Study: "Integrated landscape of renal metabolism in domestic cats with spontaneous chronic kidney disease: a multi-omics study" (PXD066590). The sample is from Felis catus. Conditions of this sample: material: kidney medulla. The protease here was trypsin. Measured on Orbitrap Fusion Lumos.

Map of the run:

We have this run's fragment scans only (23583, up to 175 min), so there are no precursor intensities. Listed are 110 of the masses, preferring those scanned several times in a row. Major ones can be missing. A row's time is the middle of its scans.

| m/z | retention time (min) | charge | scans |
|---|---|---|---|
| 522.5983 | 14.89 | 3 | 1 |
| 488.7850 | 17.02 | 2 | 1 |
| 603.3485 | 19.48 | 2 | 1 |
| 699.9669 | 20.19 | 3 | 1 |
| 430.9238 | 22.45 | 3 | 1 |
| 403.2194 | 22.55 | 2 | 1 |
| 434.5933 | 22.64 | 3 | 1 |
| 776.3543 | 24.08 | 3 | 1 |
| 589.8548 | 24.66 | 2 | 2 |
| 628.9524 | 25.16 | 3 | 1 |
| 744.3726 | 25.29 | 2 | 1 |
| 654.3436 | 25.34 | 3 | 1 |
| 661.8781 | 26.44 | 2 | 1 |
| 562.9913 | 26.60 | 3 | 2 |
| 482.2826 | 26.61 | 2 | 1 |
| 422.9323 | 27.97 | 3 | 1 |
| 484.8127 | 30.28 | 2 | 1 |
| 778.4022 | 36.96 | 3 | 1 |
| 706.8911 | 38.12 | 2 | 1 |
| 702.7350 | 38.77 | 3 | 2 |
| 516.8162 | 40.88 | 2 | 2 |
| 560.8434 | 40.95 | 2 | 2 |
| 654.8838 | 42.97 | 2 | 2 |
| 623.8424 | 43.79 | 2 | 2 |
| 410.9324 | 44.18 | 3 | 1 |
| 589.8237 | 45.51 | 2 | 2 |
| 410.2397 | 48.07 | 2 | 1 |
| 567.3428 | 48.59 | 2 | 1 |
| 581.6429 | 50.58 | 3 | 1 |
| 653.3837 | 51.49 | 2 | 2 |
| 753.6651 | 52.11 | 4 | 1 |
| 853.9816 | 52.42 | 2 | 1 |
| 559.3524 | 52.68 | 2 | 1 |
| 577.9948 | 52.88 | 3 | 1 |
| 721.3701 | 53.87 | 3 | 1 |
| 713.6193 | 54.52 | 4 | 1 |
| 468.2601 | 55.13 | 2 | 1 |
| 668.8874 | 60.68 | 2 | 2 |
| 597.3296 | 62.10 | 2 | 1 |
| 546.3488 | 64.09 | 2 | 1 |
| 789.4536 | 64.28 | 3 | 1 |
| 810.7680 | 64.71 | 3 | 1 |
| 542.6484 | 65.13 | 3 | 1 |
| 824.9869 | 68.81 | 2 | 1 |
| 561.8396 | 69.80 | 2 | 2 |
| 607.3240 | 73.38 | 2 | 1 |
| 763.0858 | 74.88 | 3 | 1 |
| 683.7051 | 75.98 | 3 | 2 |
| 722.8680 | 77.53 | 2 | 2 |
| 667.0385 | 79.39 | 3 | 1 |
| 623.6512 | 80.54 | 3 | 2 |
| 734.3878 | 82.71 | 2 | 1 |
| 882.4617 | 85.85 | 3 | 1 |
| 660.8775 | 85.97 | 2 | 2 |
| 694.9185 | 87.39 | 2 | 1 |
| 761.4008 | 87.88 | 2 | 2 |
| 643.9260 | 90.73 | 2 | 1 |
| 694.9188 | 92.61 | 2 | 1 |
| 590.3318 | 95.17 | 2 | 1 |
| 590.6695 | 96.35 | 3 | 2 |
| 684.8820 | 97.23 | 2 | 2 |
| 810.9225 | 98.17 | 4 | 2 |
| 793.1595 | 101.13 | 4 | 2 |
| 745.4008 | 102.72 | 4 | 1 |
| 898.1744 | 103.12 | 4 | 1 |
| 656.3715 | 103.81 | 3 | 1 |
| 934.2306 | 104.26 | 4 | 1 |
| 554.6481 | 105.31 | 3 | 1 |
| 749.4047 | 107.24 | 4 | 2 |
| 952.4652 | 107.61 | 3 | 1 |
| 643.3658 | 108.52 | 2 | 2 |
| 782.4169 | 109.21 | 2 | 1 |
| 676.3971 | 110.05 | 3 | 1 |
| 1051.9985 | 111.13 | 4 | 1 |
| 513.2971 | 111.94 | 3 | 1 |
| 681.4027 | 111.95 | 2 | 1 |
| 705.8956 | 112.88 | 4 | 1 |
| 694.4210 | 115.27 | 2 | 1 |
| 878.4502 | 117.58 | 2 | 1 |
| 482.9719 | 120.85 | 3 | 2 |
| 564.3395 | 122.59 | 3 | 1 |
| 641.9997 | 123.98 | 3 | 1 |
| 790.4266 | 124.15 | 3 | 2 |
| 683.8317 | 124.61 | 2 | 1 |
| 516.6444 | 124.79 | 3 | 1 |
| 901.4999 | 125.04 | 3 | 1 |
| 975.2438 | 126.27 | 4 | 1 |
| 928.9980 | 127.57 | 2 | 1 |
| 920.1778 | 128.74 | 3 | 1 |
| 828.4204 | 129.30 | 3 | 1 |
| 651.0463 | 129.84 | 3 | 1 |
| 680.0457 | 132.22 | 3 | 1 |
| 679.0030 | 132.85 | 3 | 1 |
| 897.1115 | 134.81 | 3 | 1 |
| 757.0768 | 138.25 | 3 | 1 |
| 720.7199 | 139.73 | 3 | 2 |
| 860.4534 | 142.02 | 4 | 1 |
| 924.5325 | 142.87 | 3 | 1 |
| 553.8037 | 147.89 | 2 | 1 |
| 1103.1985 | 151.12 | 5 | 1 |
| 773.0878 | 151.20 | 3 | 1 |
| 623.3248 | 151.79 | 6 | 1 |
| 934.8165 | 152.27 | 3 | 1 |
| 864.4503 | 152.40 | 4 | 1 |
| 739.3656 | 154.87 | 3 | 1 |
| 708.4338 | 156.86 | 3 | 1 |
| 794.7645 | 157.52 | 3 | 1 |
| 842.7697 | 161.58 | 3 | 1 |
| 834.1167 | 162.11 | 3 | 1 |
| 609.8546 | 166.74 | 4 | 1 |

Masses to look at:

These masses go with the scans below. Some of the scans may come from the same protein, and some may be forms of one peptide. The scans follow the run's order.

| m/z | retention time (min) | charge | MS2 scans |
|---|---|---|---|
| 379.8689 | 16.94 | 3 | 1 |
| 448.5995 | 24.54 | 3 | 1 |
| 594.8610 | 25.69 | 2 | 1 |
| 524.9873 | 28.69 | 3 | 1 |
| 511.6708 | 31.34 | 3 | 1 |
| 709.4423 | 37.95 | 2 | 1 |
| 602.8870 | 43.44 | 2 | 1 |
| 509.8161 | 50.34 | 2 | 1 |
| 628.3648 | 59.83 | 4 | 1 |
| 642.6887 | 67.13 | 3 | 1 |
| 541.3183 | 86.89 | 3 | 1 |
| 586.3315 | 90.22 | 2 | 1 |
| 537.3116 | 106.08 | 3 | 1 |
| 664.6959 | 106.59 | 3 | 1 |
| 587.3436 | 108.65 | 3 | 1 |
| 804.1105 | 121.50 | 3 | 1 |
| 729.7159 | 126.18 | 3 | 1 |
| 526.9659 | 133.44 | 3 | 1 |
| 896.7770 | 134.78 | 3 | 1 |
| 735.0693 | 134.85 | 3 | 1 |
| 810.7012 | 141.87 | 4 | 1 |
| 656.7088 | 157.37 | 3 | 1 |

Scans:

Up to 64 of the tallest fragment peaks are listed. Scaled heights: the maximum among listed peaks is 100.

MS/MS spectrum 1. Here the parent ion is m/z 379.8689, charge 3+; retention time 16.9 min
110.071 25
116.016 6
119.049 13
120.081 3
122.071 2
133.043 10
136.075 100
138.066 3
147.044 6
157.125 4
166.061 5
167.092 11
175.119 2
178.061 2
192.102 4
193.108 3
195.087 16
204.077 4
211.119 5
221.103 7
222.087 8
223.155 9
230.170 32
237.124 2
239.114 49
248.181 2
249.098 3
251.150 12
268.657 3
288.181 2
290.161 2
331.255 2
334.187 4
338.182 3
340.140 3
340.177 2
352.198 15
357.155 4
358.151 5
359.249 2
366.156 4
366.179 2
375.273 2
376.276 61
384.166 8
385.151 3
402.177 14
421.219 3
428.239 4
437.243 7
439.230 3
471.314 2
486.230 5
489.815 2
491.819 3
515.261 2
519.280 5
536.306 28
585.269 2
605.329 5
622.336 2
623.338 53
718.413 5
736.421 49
Fragment ions:
  376.276 y1 +K(+229.16)
  536.306 y2 +C(+57.02)
  268.657 y2 2+
  623.338 y3 +S
  736.421 y4 +L
  437.243 y5 2+ +H
  402.177 b3 +YTH
  515.261 b4 +L
  359.249 y1-NH3
  519.280 y2-NH3
  605.329 y3-H2O
  718.413 y4-H2O
  428.239 y5-H2O 2+
  384.166 b3-H2O
  237.124 a2
  211.119 int. TH-CO
  221.103 int. TH-H2O
  223.155 int. HL-CO
  239.114 int. TH
  251.150 int. HL
  334.187 int. THL-H2O
  338.182 int. HLS
  352.198 int. THL
  439.230 int. THLS
  110.071 immonium H
  133.043 immonium C(cam)
  136.075 immonium Y
  230.170 whole tag
Proposed sequence: YTHLSC(+57.02)K(+229.16)
Match confidence: 0.99
From: Acrosin (CFI, A0ABI7ZBP8)

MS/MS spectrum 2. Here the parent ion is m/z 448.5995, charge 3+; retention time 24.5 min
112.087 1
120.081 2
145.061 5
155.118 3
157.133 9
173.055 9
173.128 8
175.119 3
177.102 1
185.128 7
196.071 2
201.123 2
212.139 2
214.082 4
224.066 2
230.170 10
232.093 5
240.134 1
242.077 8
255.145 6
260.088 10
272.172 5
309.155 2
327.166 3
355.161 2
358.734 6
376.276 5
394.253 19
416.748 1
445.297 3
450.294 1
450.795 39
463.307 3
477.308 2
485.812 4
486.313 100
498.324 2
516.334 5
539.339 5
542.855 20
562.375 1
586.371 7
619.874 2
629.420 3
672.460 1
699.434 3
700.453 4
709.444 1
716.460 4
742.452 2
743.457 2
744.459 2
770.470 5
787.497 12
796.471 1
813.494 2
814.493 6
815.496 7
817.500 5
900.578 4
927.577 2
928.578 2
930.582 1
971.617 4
Fragment ions:
  175.119 y1 +R
  272.172 y2 +P
  716.460 y4 +SK(+229.16)
  358.734 y4 2+
  787.497 y5 +A
  394.253 y5 2+
  900.578 y6 +I
  450.795 y6 2+
  971.617 y7 +A
  486.313 y7 2+
  542.855 y8 2+ +I
  586.371 y9 2+ +S
  173.055 b2 +DG
  260.088 b3 +S
  255.145 y2-NH3
  699.434 y4-NH3
  770.470 y5-NH3
  477.308 y7-H2O 2+
  242.077 b3-H2O
  355.161 b4-H2O
  145.061 a2
  232.093 a3
  157.133 int. IA-CO
  173.128 int. SI-CO
  185.128 int. IA
  201.123 int. SI
  445.297 int. SK(+229.16)
  498.324 int. ASK(+229.16)-H2O
  516.334 int. ASK(+229.16)
  629.420 int. IASK(+229.16)
  112.087 immonium R-NH3
  230.170 whole tag
Proposed sequence: DGSIAIASK(+229.16)PR
Match confidence: 0.99
From: Succinyl-CoA:3-ketoacid-coenzyme A transferase (OXCT1, A0ABI7Z1F6)

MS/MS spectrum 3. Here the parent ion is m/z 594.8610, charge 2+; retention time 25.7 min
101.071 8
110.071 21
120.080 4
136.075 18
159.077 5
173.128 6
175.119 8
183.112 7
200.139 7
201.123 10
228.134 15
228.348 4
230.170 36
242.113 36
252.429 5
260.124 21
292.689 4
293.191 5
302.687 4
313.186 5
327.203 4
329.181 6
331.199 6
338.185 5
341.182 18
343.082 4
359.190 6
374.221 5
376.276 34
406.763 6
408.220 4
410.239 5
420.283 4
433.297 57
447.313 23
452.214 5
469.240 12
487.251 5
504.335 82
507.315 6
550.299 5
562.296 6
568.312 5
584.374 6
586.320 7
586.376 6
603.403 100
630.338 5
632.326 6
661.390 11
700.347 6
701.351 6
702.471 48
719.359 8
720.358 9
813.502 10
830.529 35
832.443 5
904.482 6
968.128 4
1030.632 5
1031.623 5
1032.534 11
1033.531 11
Fragment ions:
  376.276 y1 +K(+229.16)
  433.297 y2 +G
  504.335 y3 +A
  603.403 y4 +V
  702.471 y5 +V
  830.529 y6 +Q
  159.077 b2 +SA
  260.124 b3 +T
  359.190 b4 +V
  487.251 b5 +Q
  586.320 b6 +V
  586.376 y4-NH3
  813.502 y6-NH3
  507.315 y8-NH3 2+
  242.113 b3-H2O
  341.182 b4-H2O
  469.240 b5-H2O
  568.312 b6-H2O
  331.199 a4
  173.128 int. TV-CO
  183.112 int. TV-H2O
  200.139 int. VQ-CO
  201.123 int. TV
  228.134 int. VQ
  327.203 int. VQV
  329.181 int. TVQ
  101.071 immonium Q
  230.170 whole tag
Proposed sequence: SATVQVVAGK(+229.16)
Match confidence: 0.99
From: Cystatin kininogen-type domain-containing protein (KNG1, A0ABI7ZEX4)

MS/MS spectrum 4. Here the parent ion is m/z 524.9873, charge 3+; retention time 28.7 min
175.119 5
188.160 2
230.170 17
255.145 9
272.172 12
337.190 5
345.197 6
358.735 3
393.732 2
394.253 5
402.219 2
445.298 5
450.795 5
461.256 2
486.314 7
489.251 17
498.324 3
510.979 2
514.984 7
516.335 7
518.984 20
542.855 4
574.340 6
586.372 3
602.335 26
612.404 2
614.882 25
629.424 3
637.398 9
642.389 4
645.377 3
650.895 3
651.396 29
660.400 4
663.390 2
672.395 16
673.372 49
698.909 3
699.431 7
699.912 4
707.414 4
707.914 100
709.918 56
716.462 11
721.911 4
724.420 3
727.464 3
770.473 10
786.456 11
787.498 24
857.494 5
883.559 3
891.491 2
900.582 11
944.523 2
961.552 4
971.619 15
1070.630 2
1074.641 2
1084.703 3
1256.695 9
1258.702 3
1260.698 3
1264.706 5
Compared with scan 2, this peptide measures about 229.16 Da heavier. Shared peaks include that scan's y5, y5 2+, y6, y6 2+, y7, y7 2+, y8 2+ and y9 2+. Shifted by that mass: scan 2's b2 to 402.219, b3 to 489.251.
Fragment ions:
  175.119 y1 +R
  272.172 y2 +P
  629.424 y3 +K(+229.16)
  716.462 y4 +S
  358.735 y4 2+
  787.498 y5 +A
  394.253 y5 2+
  900.582 y6 +I
  450.795 y6 2+
  971.619 y7 +A
  486.314 y7 2+
  1084.703 y8 +I
  542.855 y8 2+
  586.372 y9 2+ +S
  614.882 y10 2+ +G
  345.197 b1 +(+229.16)-D
  402.219 b2 +G
  489.251 b3 +S
  602.335 b4 +I
  673.372 b5 +A
  786.456 b6 +I
  857.494 b7 +A
  944.523 b8 +S
  651.396 b9 2+ +K(+229.16)
  255.145 y2-NH3
  612.404 y3-NH3
  699.431 y4-NH3
  770.473 y5-NH3
  883.559 y6-NH3
  642.389 b9-H2O 2+
  461.256 a3
  574.340 a4
  645.377 a5
  518.984 parent-H2O 3+
  445.298 int. SK(+229.16)
  498.324 int. ASK(+229.16)-H2O
  516.335 int. ASK(+229.16)
  230.170 whole tag
Proposed sequence: (+229.16)-DGSIAIASK(+229.16)PR
Match confidence: 0.99
From: Succinyl-CoA:3-ketoacid-coenzyme A transferase (OXCT1, A0ABI7Z1F6)

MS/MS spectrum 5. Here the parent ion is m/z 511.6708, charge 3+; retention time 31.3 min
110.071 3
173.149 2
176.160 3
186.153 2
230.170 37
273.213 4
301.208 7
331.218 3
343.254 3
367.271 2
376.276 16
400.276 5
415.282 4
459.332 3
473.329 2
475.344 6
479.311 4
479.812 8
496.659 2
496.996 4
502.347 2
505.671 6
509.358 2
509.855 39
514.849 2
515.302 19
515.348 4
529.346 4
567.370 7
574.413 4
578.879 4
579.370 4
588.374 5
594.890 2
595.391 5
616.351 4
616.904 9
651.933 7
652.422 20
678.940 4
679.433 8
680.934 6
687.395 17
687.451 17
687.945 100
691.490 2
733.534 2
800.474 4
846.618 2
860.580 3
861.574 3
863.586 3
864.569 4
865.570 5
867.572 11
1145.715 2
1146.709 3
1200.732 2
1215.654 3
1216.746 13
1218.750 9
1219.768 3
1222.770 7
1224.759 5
Fragment ions:
  376.276 y1 +K(+229.16)
  733.534 y2 +K(+229.16)
  367.271 y2 2+
  846.618 y3 +L
  459.332 y4 2+ +A
  509.855 y5 2+ +T
  567.370 y6 2+ +D
  616.904 y7 2+ +V
  301.208 b1 +(+229.16)-A
  400.276 b2 +V
  515.302 b3 +D
  616.351 b4 +T
  687.395 b5 +A
  800.474 b6 +L
  579.370 b7 2+ +K(+229.16)
  273.213 a1
  505.671 parent-H2O 3+
  230.170 whole tag
Proposed sequence: (+229.16)-AVDTALK(+229.16)K(+229.16)
Match confidence: 0.99
From: Cystatin kininogen-type domain-containing protein (KNG1, A0ABI7ZEX4)

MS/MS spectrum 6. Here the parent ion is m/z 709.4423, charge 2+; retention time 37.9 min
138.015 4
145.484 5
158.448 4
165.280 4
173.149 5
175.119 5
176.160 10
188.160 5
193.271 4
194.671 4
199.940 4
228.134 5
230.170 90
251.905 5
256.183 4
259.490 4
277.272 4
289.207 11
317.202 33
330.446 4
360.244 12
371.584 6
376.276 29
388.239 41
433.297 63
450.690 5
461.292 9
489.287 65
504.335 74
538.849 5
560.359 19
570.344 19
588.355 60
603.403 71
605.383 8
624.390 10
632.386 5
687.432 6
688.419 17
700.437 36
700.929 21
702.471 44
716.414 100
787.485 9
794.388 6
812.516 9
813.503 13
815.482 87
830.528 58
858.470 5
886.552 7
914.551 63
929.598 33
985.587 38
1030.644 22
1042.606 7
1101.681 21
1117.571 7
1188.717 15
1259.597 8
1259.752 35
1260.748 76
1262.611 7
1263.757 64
Compared with scan 3, the neutral mass is about 229.16 Da heavier. Shared peaks include that scan's y1, y2, y3, y4, y5 and y6. Moved by the same mass: scan 3's b2 to 388.239, b3 to 489.287, b4 to 588.355, b5 to 716.414, b6 to 815.482.
Fragment ions:
  376.276 y1 +K(+229.16)
  433.297 y2 +G
  504.335 y3 +A
  603.403 y4 +V
  702.471 y5 +V
  830.528 y6 +Q
  929.598 y7 +V
  1030.644 y8 +T
  1101.681 y9 +A
  317.202 b1 +(+229.16)-S
  388.239 b2 +A
  489.287 b3 +T
  588.355 b4 +V
  716.414 b5 +Q
  815.482 b6 +V
  914.551 b7 +V
  985.587 b8 +A
  1042.606 b9 +G
  813.503 y6-NH3
  570.344 b4-H2O
  289.207 a1
  360.244 a2
  461.292 a3
  560.359 a4
  688.419 a5
  787.485 a6
  886.552 a7
  700.437 parent-H2O 2+
  700.929 parent-NH3 2+
  228.134 int. VQ
  230.170 whole tag
Proposed sequence: (+229.16)-SATVQVVAGK(+229.16)
Match confidence: 0.99
From: Cystatin kininogen-type domain-containing protein (KNG1, A0ABI7ZEX4)

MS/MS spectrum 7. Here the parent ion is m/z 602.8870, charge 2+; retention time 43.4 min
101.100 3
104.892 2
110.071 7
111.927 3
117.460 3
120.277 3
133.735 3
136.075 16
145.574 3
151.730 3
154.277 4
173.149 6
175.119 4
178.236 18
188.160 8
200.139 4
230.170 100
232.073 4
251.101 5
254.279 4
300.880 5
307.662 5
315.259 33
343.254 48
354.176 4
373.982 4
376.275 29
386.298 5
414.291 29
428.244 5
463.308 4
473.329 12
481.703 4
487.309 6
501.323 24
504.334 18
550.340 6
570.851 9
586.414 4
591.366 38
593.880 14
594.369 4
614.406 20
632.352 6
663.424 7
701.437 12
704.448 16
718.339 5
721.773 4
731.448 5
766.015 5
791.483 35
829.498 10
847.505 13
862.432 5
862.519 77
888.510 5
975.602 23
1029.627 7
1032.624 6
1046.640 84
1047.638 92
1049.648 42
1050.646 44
Fragment ions:
  376.275 y1 +K(+229.16)
  504.334 y2 +Q
  591.366 y3 +S
  704.448 y4 +L
  791.483 y5 +S
  862.519 y6 +A
  343.254 b1 +(+229.16)-I
  414.291 b2 +A
  501.323 b3 +S
  614.406 b4 +L
  701.437 b5 +S
  829.498 b6 +Q
  487.309 y2-NH3
  315.259 a1
  386.298 a2
  473.329 a3
  586.414 a4
  593.880 parent-H2O 2+
  594.369 parent-NH3 2+
  230.170 whole tag
Proposed sequence: (+229.16)-IASLSQK(+229.16)
Match confidence: 0.98
From: Cystatin kininogen-type domain-containing protein (KNG1, A0ABI7ZEX4)

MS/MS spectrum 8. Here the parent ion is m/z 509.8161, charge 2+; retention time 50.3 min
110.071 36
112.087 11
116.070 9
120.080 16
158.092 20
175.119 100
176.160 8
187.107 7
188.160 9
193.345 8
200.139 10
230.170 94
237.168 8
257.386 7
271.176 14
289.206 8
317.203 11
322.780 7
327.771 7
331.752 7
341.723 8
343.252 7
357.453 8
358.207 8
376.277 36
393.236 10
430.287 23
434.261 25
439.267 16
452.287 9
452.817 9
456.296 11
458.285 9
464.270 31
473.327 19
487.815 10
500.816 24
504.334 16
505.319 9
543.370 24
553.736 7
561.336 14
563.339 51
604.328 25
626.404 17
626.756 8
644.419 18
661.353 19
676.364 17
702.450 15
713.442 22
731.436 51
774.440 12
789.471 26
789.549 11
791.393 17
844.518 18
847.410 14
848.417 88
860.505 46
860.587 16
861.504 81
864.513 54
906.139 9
Fragment ions:
  175.119 y1 +R
  456.296 y4 +PAL
  626.404 y6 +AV
  393.236 b1 +(+229.16)-Y
  464.270 b2 +A
  563.339 b3 +V
  731.436 b5 +PA
  844.518 b6 +L
  158.092 y1-NH3
  271.176 y2-NH3
  439.267 y4-NH3
  500.816 parent-H2O 2+
  112.087 immonium R-NH3
  230.170 whole tag
Proposed sequence: (+229.16)-YAVPALR
Match confidence: 0.90
From: Thioredoxin domain-containing protein (PDIA5, A0ABI7XN70)

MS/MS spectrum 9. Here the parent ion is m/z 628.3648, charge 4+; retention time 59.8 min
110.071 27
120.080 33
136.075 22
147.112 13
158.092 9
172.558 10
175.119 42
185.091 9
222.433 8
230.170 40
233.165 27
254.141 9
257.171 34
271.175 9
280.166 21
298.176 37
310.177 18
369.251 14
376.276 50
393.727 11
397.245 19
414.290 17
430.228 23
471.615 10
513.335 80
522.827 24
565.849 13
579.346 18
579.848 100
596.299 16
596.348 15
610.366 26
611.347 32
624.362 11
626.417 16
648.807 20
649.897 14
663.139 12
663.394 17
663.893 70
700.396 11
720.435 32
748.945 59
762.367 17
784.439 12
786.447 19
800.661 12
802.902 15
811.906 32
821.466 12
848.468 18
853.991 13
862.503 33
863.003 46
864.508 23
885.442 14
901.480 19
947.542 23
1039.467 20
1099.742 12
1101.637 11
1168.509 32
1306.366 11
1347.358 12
Fragment ions:
  376.276 y1 +K(+229.16)
  513.335 y2 +H
  257.171 y2 2+
  626.417 y3 +L
  786.447 y4 +C(+57.02)
  393.727 y4 2+
  901.480 y5 +D
  522.827 b5 2+
  579.848 b6 2+ +N
  663.893 b8 2+ +PA
  720.435 b9 2+ +L
  748.945 b10 2+ +G
  863.003 b12 2+ +ID
  853.991 b12-H2O 2+
  110.071 immonium H
  230.170 whole tag
Proposed sequence: (+229.16)-QVK(+229.16)ETNPALGIDC(+57.02)LHK(+229.16)
Match confidence: 0.99
From: T-complex protein 1 subunit epsilon (CCT5, A0ABI7YZ56)

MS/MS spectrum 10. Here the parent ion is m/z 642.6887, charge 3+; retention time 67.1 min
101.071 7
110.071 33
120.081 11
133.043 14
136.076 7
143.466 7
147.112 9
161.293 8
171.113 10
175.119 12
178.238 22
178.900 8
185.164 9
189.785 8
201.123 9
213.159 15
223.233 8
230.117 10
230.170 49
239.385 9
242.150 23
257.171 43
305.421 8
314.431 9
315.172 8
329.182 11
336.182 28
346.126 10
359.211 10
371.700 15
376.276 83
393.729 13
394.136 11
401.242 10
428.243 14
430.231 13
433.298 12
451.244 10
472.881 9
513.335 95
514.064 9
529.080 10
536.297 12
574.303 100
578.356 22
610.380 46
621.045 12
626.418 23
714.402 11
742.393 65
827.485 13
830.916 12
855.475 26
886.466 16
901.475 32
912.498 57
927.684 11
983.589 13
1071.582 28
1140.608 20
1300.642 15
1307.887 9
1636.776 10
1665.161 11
Relative to scan 9, this peptide measures about 584.39 Da lighter. Recurring here: that scan's y1, y2, y2 2+, y3, y4 2+ and y5.
Fragment ions:
  376.276 y1 +K(+229.16)
  513.335 y2 +H
  257.171 y2 2+
  626.418 y3 +L
  393.729 y4 2+ +C(+57.02)
  901.475 y5 +D
  451.244 y5 2+
  1071.582 y7 +GI
  536.297 y7 2+
  359.211 b1 +(+229.16)-E
  574.303 b3 +TN
  742.393 b5 +PA
  855.475 b6 +L
  912.498 b7 +G
  1140.608 b9 +ID
  1300.642 b10 +C(+57.02)
  714.402 a5
  827.485 a6
  171.113 int. LG
  242.150 int. ALG
  110.071 immonium H
  133.043 immonium C(cam)
  230.170 whole tag
Proposed sequence: (+229.16)-ETNPALGIDC(+57.02)LHK(+229.16)
Match confidence: 0.99
From: T-complex protein 1 subunit epsilon (CCT5, A0ABI7YZ56)

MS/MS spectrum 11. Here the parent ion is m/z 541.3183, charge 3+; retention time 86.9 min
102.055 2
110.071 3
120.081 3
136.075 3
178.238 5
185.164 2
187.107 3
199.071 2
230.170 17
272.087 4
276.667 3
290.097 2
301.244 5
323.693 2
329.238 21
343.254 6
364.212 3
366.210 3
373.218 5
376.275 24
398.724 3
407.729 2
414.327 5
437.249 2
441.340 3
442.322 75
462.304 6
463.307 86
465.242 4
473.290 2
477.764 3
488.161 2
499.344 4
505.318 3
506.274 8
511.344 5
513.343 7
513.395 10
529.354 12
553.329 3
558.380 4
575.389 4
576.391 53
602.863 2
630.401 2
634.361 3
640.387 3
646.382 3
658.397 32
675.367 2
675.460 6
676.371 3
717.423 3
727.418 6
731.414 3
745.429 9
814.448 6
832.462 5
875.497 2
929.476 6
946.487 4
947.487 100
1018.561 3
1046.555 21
Fragment ions:
  376.275 y1 +K(+229.16)
  463.307 y2 +S
  576.391 y3 +L
  675.460 y4 +V
  343.254 b1 +(+229.16)-L
  442.322 b2 +V
  529.354 b3 +S
  658.397 b4 +E
  745.429 b5 +S
  832.462 b6 +S
  947.487 b7 +D
  1046.555 b8 +V
  558.380 y3-H2O
  511.344 b3-H2O
  640.387 b4-H2O
  727.418 b5-H2O
  814.448 b6-H2O
  929.476 b7-H2O
  414.327 a2
  630.401 a4
  1018.561 a8
  187.107 int. VS
  272.087 int. SSD-H2O
  290.097 int. SSD
  102.055 immonium E
  230.170 whole tag
Proposed sequence: (+229.16)-LVSESSDVLSK(+229.16)
Match confidence: 0.99
From: Keratin, type II cytoskeletal 8 (KRT8, A0ABI8AMH6) (or a close relative)

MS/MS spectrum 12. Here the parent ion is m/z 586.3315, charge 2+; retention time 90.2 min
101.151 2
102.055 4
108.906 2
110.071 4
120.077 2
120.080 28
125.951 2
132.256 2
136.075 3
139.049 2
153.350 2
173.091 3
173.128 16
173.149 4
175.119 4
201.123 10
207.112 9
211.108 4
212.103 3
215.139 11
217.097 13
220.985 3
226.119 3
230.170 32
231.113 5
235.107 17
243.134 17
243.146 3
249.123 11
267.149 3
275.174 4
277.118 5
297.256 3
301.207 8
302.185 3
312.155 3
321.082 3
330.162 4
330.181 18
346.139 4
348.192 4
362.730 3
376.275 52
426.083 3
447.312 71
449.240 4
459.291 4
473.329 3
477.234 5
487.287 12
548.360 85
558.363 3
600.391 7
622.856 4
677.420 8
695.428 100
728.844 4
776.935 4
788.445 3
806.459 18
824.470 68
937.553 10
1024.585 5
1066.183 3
Fragment ions:
  376.275 y1 +K(+229.16)
  447.312 y2 +A
  548.360 y3 +T
  695.428 y4 +F
  824.470 y5 +E
  937.553 y6 +I
  1024.585 y7 +S
  235.107 b2 +FS
  348.192 b3 +I
  477.234 b4 +E
  677.420 y4-H2O
  806.459 y5-H2O
  217.097 b2-H2O
  330.181 b3-H2O
  207.112 a2
  449.240 a4
  173.091 int. TA
  173.128 int. SI-CO
  201.123 int. SI
  215.139 int. IE-CO
  231.113 int. FT-H2O
  243.134 int. IE
  249.123 int. FT
  277.118 int. EF
  102.055 immonium E
  120.080 immonium F
  230.170 whole tag
Proposed sequence: FSIEFTAK(+229.16)
Match confidence: 0.99
From: Cystatin kininogen-type domain-containing protein (KNG1, A0ABI7ZEX4)

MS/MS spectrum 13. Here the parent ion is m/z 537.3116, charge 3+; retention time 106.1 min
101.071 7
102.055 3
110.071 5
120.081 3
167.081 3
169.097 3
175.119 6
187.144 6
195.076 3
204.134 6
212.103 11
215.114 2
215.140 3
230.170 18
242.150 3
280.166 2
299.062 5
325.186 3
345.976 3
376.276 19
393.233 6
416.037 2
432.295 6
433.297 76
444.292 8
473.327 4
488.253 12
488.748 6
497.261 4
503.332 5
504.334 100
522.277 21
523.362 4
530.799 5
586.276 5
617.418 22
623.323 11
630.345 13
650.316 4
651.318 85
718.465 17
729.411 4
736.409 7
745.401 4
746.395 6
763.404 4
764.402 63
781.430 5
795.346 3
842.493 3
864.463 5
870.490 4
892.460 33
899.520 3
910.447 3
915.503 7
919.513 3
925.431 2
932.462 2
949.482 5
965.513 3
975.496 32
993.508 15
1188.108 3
Fragment ions:
  376.276 y1 +K(+229.16)
  433.297 y2 +G
  504.334 y3 +A
  617.418 y4 +L
  718.465 y5 +T
  393.233 b1 +(+229.16)-Y
  522.277 b2 +E
  651.318 b3 +E
  764.402 b4 +L
  892.460 b5 +Q
  993.508 b6 +T
  746.395 b4-H2O
  975.496 b6-H2O
  623.323 a3
  736.409 a4
  864.463 a5
  965.513 a6
  187.144 int. TL-CO
  215.140 int. TL
  242.150 int. LQ
  101.071 immonium Q
  102.055 immonium E
  230.170 whole tag
Proposed sequence: (+229.16)-YEELQTLAGK(+229.16)
Match confidence: 0.99
From: Keratin, type II cytoskeletal 8 (KRT8, A0ABI8AMH6) (or a close relative)

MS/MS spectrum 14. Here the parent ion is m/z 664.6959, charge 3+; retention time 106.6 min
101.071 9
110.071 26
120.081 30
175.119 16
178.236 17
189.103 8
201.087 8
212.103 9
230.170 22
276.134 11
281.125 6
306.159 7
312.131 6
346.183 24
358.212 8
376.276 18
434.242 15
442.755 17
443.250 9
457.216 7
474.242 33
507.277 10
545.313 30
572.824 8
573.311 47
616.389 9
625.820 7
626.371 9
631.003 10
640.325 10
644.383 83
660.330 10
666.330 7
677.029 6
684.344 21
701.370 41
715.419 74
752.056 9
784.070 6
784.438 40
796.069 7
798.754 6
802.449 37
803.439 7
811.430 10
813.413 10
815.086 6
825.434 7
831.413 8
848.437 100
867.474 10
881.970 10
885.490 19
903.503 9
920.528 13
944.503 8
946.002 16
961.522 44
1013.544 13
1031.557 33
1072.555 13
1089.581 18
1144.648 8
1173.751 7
Fragment ions:
  175.119 y1 +R
  346.183 y3 +GN
  474.242 y4 +Q
  573.311 y5 +V
  701.370 y6 +Q
  848.437 y7 +F
  961.522 y8 +L
  1089.581 y9 +Q
  545.313 b3 +(+229.16)-VES
  644.383 b4 +V
  715.419 b5 +A
  802.449 b6 +S
  903.503 b7 +T
  1031.557 b8 +Q
  1144.648 b9 +L
  457.216 y4-NH3
  684.344 y6-NH3
  831.413 y7-NH3
  944.503 y8-NH3
  1072.555 y9-NH3
  626.371 b4-H2O
  784.438 b6-H2O
  885.490 b7-H2O
  1013.544 b8-H2O
  616.389 a4
  276.134 int. FQ
  101.071 immonium Q
  120.081 immonium F
  230.170 whole tag
Proposed sequence: (+229.16)-VESVASTQLFQVQGNR
Match confidence: 0.99
From: Villin-1 (VIL1, A0ABI7YPH3)

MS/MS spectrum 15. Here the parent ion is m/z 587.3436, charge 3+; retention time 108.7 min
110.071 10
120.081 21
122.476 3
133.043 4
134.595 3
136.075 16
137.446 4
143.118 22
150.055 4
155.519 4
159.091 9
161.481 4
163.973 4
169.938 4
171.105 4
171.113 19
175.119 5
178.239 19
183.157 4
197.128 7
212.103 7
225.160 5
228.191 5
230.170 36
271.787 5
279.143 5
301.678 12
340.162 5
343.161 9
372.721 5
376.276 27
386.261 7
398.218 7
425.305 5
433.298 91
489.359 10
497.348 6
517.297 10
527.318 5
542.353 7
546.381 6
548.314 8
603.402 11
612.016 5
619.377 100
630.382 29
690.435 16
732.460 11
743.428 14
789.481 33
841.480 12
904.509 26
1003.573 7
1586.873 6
Fragment ions:
  376.276 y1 +K(+229.16)
  433.298 y2 +G
  546.381 y3 +L
  603.402 y4 +G
  690.435 y5 +S
  517.297 b2 +(+229.16)-WT
  630.382 b3 +L
  841.480 b5 +PN
  340.162 int. PNQ
  159.091 immonium W
  230.170 whole tag
Proposed sequence: (+229.16)-WTLPNQTSGLGK(+229.16)
Match confidence: 0.99
From: Villin-1 (VIL1, A0ABI7YPH3)

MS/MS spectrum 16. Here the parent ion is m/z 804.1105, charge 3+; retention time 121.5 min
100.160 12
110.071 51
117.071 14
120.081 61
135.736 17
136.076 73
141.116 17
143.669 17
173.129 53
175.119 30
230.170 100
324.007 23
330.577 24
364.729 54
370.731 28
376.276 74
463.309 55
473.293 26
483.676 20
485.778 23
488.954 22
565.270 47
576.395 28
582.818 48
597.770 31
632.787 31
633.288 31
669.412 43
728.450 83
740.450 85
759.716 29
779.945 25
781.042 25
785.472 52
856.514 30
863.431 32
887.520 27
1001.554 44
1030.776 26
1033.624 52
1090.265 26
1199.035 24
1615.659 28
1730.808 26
Fragment ions:
  376.276 y1 +K(+229.16)
  463.309 y2 +S
  728.450 y5 +PPA
  364.729 y5 2+
  785.472 y6 +G
  856.514 y7 +A
  473.293 b3 +(+229.16)-ATA
  669.412 b5 +PV
  740.450 b6 +A
  887.520 b7 +F
  1001.554 b8 +N
  120.081 immonium F
  136.076 immonium Y
  230.170 whole tag
Proposed sequence: (+229.16)-ATAPVAFNYYGVAAGPPASK(+229.16)
Match confidence: 0.99
From: BRO1 domain-containing protein BROX (BROX, A0ABI7W6V4)

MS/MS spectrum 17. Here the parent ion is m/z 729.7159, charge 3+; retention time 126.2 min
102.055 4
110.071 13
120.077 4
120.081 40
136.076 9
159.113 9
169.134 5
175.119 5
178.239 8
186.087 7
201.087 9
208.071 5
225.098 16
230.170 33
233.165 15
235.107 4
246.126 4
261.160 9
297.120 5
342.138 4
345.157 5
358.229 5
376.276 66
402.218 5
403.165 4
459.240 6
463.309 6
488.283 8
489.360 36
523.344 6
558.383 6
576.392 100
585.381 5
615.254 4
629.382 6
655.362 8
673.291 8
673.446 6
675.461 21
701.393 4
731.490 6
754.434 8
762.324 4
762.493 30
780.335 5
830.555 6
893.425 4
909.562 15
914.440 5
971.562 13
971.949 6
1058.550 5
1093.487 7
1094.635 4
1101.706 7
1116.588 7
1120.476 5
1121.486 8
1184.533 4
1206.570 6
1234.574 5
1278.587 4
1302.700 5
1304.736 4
Fragment ions:
  376.276 y1 +K(+229.16)
  489.360 y2 +L
  576.392 y3 +S
  675.461 y4 +V
  762.493 y5 +S
  909.562 y6 +F
  1094.635 y8 +GQ
  261.160 b2 +FL
  780.335 b7
  893.425 b8 +I
  1278.587 b12
  558.383 y3-H2O
  762.324 b7-H2O
  233.165 a2
  186.087 int. GQ
  201.087 int. AE
  235.107 int. FS
  345.157 int. C(+57.02)IA
  102.055 immonium E
  120.081 immonium F
  230.170 whole tag
Proposed sequence: FLNSGTC(+57.02)IAEGQFSVSLK(+229.16)
Match confidence: 0.99
From: Acrosin (CFI, A0ABI7ZBP8)

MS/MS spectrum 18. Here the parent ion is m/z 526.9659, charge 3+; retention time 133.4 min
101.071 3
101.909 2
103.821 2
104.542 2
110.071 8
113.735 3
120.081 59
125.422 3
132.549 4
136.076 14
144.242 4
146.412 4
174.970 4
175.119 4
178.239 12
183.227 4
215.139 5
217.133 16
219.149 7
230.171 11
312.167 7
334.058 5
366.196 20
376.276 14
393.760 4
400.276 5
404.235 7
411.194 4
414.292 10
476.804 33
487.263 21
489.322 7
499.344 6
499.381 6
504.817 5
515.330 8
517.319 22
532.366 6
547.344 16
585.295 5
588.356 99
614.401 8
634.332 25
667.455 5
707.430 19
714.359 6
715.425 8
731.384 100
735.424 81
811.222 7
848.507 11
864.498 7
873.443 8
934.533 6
Fragment ions:
  175.119 y1 +R
  487.263 y5
  634.332 y6 +F
  731.384 y7 +P
  366.196 y7 2+
  404.235 b2 +(+229.16)-SS
  517.319 b3 +L
  588.356 b4 +A
  735.424 b5 +F
  848.507 b6 +I
  312.167 y3-NH3
  714.359 y7-NH3
  489.322 a3
  707.430 a5
  120.081 immonium F
  230.171 whole tag
Proposed sequence: (+229.16)-SSLAFIPFSAGPR
Match confidence: 0.99
From: Docosahexaenoic acid omega-hydroxylase CYP4F3-like (LOC123382514, A0ABI8AIV5)

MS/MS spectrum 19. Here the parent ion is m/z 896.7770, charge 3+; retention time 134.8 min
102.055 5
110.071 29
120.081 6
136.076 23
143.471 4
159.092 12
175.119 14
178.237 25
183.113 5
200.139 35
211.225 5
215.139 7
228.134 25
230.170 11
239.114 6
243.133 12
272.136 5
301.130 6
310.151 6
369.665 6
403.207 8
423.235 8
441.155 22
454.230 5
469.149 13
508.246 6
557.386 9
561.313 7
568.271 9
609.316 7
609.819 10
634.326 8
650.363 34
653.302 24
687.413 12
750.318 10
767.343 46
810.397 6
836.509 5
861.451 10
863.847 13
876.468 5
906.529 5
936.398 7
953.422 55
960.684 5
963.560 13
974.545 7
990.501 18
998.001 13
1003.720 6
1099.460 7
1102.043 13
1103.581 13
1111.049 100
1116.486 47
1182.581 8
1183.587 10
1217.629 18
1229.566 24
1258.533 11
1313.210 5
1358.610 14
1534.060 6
Fragment ions:
  175.119 y1 +R
  403.207 y3 +NN
  653.302 y5 +SY
  767.343 y6 +N
  953.422 y7 +W
  1116.486 y8 +Y
  1229.566 y9 +L
  1358.610 y10 +E
  228.134 b2 +NI
  650.363 b6
  861.451 b8 +PN
  974.545 b9 +L
  1103.581 b10 +E
  1217.629 b11 +N
  609.316 b11 2+
  272.136 y2-NH3
  750.318 y6-NH3
  936.398 y7-NH3
  1099.460 y8-NH3
  561.313 b5-H2O
  200.139 a2
  215.139 int. IT
  239.114 int. TH
  243.133 int. LE
  301.130 int. WN
  310.151 int. THA
  423.235 int. ITHA
  454.230 int. PNLE
  568.271 int. PNLEN
  102.055 immonium E
  110.071 immonium H
  136.076 immonium Y
  159.092 immonium W
  609.819 b11 2+ 13C
Proposed sequence: NIITHAPNLENIELYWNSYNNR
Match confidence: 0.99
From: NDRG family member 2 (NDRG2, A0ABI7Y0K3)

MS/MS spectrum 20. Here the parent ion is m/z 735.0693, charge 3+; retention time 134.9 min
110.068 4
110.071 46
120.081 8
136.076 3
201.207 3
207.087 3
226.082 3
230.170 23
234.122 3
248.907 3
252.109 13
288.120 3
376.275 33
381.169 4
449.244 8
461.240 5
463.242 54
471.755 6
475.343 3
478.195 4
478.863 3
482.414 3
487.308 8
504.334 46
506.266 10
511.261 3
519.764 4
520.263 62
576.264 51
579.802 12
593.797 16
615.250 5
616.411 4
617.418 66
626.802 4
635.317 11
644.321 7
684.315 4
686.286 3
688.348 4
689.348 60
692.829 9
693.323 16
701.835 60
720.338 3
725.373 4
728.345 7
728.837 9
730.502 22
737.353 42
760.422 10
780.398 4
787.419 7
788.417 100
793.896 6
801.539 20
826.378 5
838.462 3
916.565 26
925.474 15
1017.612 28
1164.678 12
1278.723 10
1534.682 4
Fragment ions:
  376.275 y1 +K(+229.16)
  504.334 y2 +Q
  617.418 y3 +I
  730.502 y4 +I
  801.539 y5 +A
  916.565 y6 +D
  1017.612 y7 +T
  1164.678 y8 +F
  1278.723 y9 +N
  461.240 b2 +(+229.16)-AC(+57.02)
  576.264 b3 +D
  689.348 b4 +L
  788.417 b5 +V
  925.474 b6 +H
  463.242 b6 2+
  520.263 b7 2+ +N
  593.797 b8 2+ +F
  644.321 b9 2+ +T
  701.835 b10 2+ +D
  737.353 b11 2+ +A
  793.896 b12 2+ +I
  487.308 y2-NH3
  511.261 b7-H2O 2+
  635.317 b9-H2O 2+
  692.829 b10-H2O 2+
  693.323 b10-NH3 2+
  728.345 b11-H2O 2+
  728.837 b11-NH3 2+
  760.422 a5
  252.109 int. HN
  288.120 int. TDA
  478.195 int. NFTD
  110.071 immonium H
  120.081 immonium F
  230.170 whole tag
Proposed sequence: (+229.16)-AC(+57.02)DLVHNFTDAIIQK(+229.16)
Match confidence: 0.99
From: a variant or close relative of Docosahexaenoic acid omega-hydroxylase CYP4F3-like (LOC123382514, A0ABI8AIV5)

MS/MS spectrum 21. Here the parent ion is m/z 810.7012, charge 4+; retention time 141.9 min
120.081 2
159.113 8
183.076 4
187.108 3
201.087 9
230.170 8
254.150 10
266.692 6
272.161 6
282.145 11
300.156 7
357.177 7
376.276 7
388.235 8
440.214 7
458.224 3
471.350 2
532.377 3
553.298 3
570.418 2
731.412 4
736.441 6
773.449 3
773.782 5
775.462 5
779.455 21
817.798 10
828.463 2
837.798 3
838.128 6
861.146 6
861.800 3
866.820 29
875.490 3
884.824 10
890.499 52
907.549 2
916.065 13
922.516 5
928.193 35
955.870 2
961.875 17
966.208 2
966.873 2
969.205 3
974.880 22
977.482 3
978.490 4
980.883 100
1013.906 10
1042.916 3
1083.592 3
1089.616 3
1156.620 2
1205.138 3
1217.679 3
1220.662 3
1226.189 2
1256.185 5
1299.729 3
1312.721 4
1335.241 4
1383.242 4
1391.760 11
Fragment ions:
  376.276 y1 +K(+229.16)
  532.377 y2 +R
  266.692 y2 2+
  775.462 y4 +QD
  388.235 y4 2+
  916.065 y11 2+
  736.441 y14 3+ +YGR
  779.455 y15 3+ +E
  1226.189 y16 2+ +D
  817.798 y16 3+
  1299.729 y17 2+ +F
  866.820 y17 3+
  1335.241 y18 2+ +A
  928.193 y19 3+ +L
  961.875 y20 3+ +T
  980.883 y21 3+ +G
  1013.906 y22 3+ +V
  1042.916 y23 3+ +S
  201.087 b2 +(+42.01)-AS
  300.156 b3 +V
  357.177 b4 +G
  458.224 b5 +T
  907.549 y11-NH3 2+
  1217.679 y16-NH3 2+
  183.076 b2-H2O
  282.145 b3-H2O
  440.214 b5-H2O
  553.298 b6-H2O
  272.161 a3
  159.113 int. SV-CO
  187.108 int. SV
  471.350 int. IK(+229.16)
  120.081 immonium F
  230.170 whole tag
Proposed sequence: (+42.01)-ASVGTLAFDEYGRPFLIIK(+229.16)DQDRK(+229.16)
Match confidence: 0.99
From: T-complex protein 1 subunit epsilon (CCT5, A0ABI7YZ56)

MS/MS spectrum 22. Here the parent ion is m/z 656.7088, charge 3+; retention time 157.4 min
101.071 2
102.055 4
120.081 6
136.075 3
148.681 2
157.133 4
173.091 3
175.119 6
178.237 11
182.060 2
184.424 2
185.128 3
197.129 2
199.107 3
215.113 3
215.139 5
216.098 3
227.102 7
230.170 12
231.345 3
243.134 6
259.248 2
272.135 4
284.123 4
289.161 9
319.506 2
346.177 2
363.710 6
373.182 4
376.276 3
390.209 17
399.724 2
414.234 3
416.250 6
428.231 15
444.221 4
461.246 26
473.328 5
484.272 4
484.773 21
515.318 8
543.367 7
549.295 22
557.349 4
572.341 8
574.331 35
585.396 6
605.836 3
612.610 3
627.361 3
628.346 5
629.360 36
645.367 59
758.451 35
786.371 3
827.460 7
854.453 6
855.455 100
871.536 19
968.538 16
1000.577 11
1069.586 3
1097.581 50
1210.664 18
Fragment ions:
  175.119 y1 +R
  289.161 y3 +GG
  390.209 y4 +T
  461.246 y5 +A
  574.331 y6 +I
  645.367 y7 +A
  758.451 y8 +I
  871.536 y9 +L
  1000.577 y10 +E
  416.250 b1 +(+229.16)-W
  515.318 b2 +V
  572.341 b3 +G
  629.360 b4 +G
  855.455 b6 +PE
  968.538 b7 +I
  1097.581 b8 +E
  1210.664 b9 +L
  215.113 y2-NH3
  272.135 y3-NH3
  373.182 y4-NH3
  444.221 y5-NH3
  627.361 y7-H2O
  628.346 y7-NH3
  827.460 a6
  1069.586 a8
  157.133 int. IA-CO
  173.091 int. AT
  185.128 int. IA
  199.107 int. PE-CO
  215.139 int. EI-CO
  216.098 int. TGG
  227.102 int. PE
  243.134 int. EI
  284.123 int. GPE
  102.055 immonium E
  230.170 whole tag
Proposed sequence: (+229.16)-WVGGPEIELIAIATGGR
Match confidence: 0.99
From: T-complex protein 1 subunit epsilon (CCT5, A0ABI7YZ56)

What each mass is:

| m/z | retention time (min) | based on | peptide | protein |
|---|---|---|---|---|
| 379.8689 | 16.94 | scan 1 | YTHLSC(+57.02)K(+229.16) | CFI |
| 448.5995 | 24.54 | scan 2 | DGSIAIASK(+229.16)PR | OXCT1 |
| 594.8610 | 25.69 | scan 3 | SATVQVVAGK(+229.16) | KNG1 |
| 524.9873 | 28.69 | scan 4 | (+229.16)-DGSIAIASK(+229.16)PR | OXCT1 |
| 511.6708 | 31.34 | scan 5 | (+229.16)-AVDTALK(+229.16)K(+229.16) | KNG1 |
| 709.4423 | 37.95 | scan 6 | (+229.16)-SATVQVVAGK(+229.16) | KNG1 |
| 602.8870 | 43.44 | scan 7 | (+229.16)-IASLSQK(+229.16) | KNG1 |
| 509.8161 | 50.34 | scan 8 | (+229.16)-YAVPALR | PDIA5 |
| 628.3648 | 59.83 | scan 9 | (+229.16)-QVK(+229.16)ETNPALGIDC(+57.02)LHK(+229.16) | CCT5 |
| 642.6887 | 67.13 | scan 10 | (+229.16)-ETNPALGIDC(+57.02)LHK(+229.16) | CCT5 |
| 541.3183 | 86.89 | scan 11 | (+229.16)-LVSESSDVLSK(+229.16) | KRT8 (or a close relative) |
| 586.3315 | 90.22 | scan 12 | FSIEFTAK(+229.16) | KNG1 |
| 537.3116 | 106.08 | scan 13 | (+229.16)-YEELQTLAGK(+229.16) | KRT8 (or a close relative) |
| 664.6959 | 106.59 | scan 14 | (+229.16)-VESVASTQLFQVQGNR | VIL1 |
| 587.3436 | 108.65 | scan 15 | (+229.16)-WTLPNQTSGLGK(+229.16) | VIL1 |
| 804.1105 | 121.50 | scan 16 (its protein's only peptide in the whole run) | (+229.16)-ATAPVAFNYYGVAAGPPASK(+229.16) | BROX (rests on one peptide) |
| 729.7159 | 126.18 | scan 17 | FLNSGTC(+57.02)IAEGQFSVSLK(+229.16) | CFI |
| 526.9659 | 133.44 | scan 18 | (+229.16)-SSLAFIPFSAGPR | Docosahexaenoic acid omega-hydroxylase CYP4F3-like (A0ABI8AIV5) |
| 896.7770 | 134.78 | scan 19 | NIITHAPNLENIELYWNSYNNR | NDRG2 |
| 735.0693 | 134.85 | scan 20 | (+229.16)-AC(+57.02)DLVHNFTDAIIQK(+229.16) | a variant or close relative of Docosahexaenoic acid omega-hydroxylase CYP4F3-like (A0ABI8AIV5) |
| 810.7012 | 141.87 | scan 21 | (+42.01)-ASVGTLAFDEYGRPFLIIK(+229.16)DQDRK(+229.16) | CCT5 |
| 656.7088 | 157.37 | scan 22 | (+229.16)-WVGGPEIELIAIATGGR | CCT5 |

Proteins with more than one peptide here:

- Scans 1 and 17: 2 peptides of Acrosin (CFI, A0ABI7ZBP8). These scans cover residues 55-61 and 117-134 of its 663 residues.
- Scans 3, 5, 6, 7 and 12: 4 peptides of Cystatin kininogen-type domain-containing protein (KNG1, A0ABI7ZEX4). These scans cover residues 36-43, 241-247, 306-315 and 317-324 of its 644 residues.
- Scans 9, 10, 21 and 22: 4 peptides of T-complex protein 1 subunit epsilon (CCT5, A0ABI7YZ56). These scans cover residues 2-25, 324-340 and 481-496 of its 541 residues.
- Scans 11 and 13: 2 peptides of Keratin, type II cytoskeletal 8 (KRT8, A0ABI8AMH6). These scans cover residues 331-340 and 518-528 of its 528 residues.
- Scans 14 and 15: 2 peptides of Villin-1 (VIL1, A0ABI7YPH3). These scans cover residues 349-360 and 509-524 of its 827 residues.
- Scans 18 and 20: 2 peptides of Docosahexaenoic acid omega-hydroxylase CYP4F3-like (LOC123382514, A0ABI8AIV5) or of its close relatives.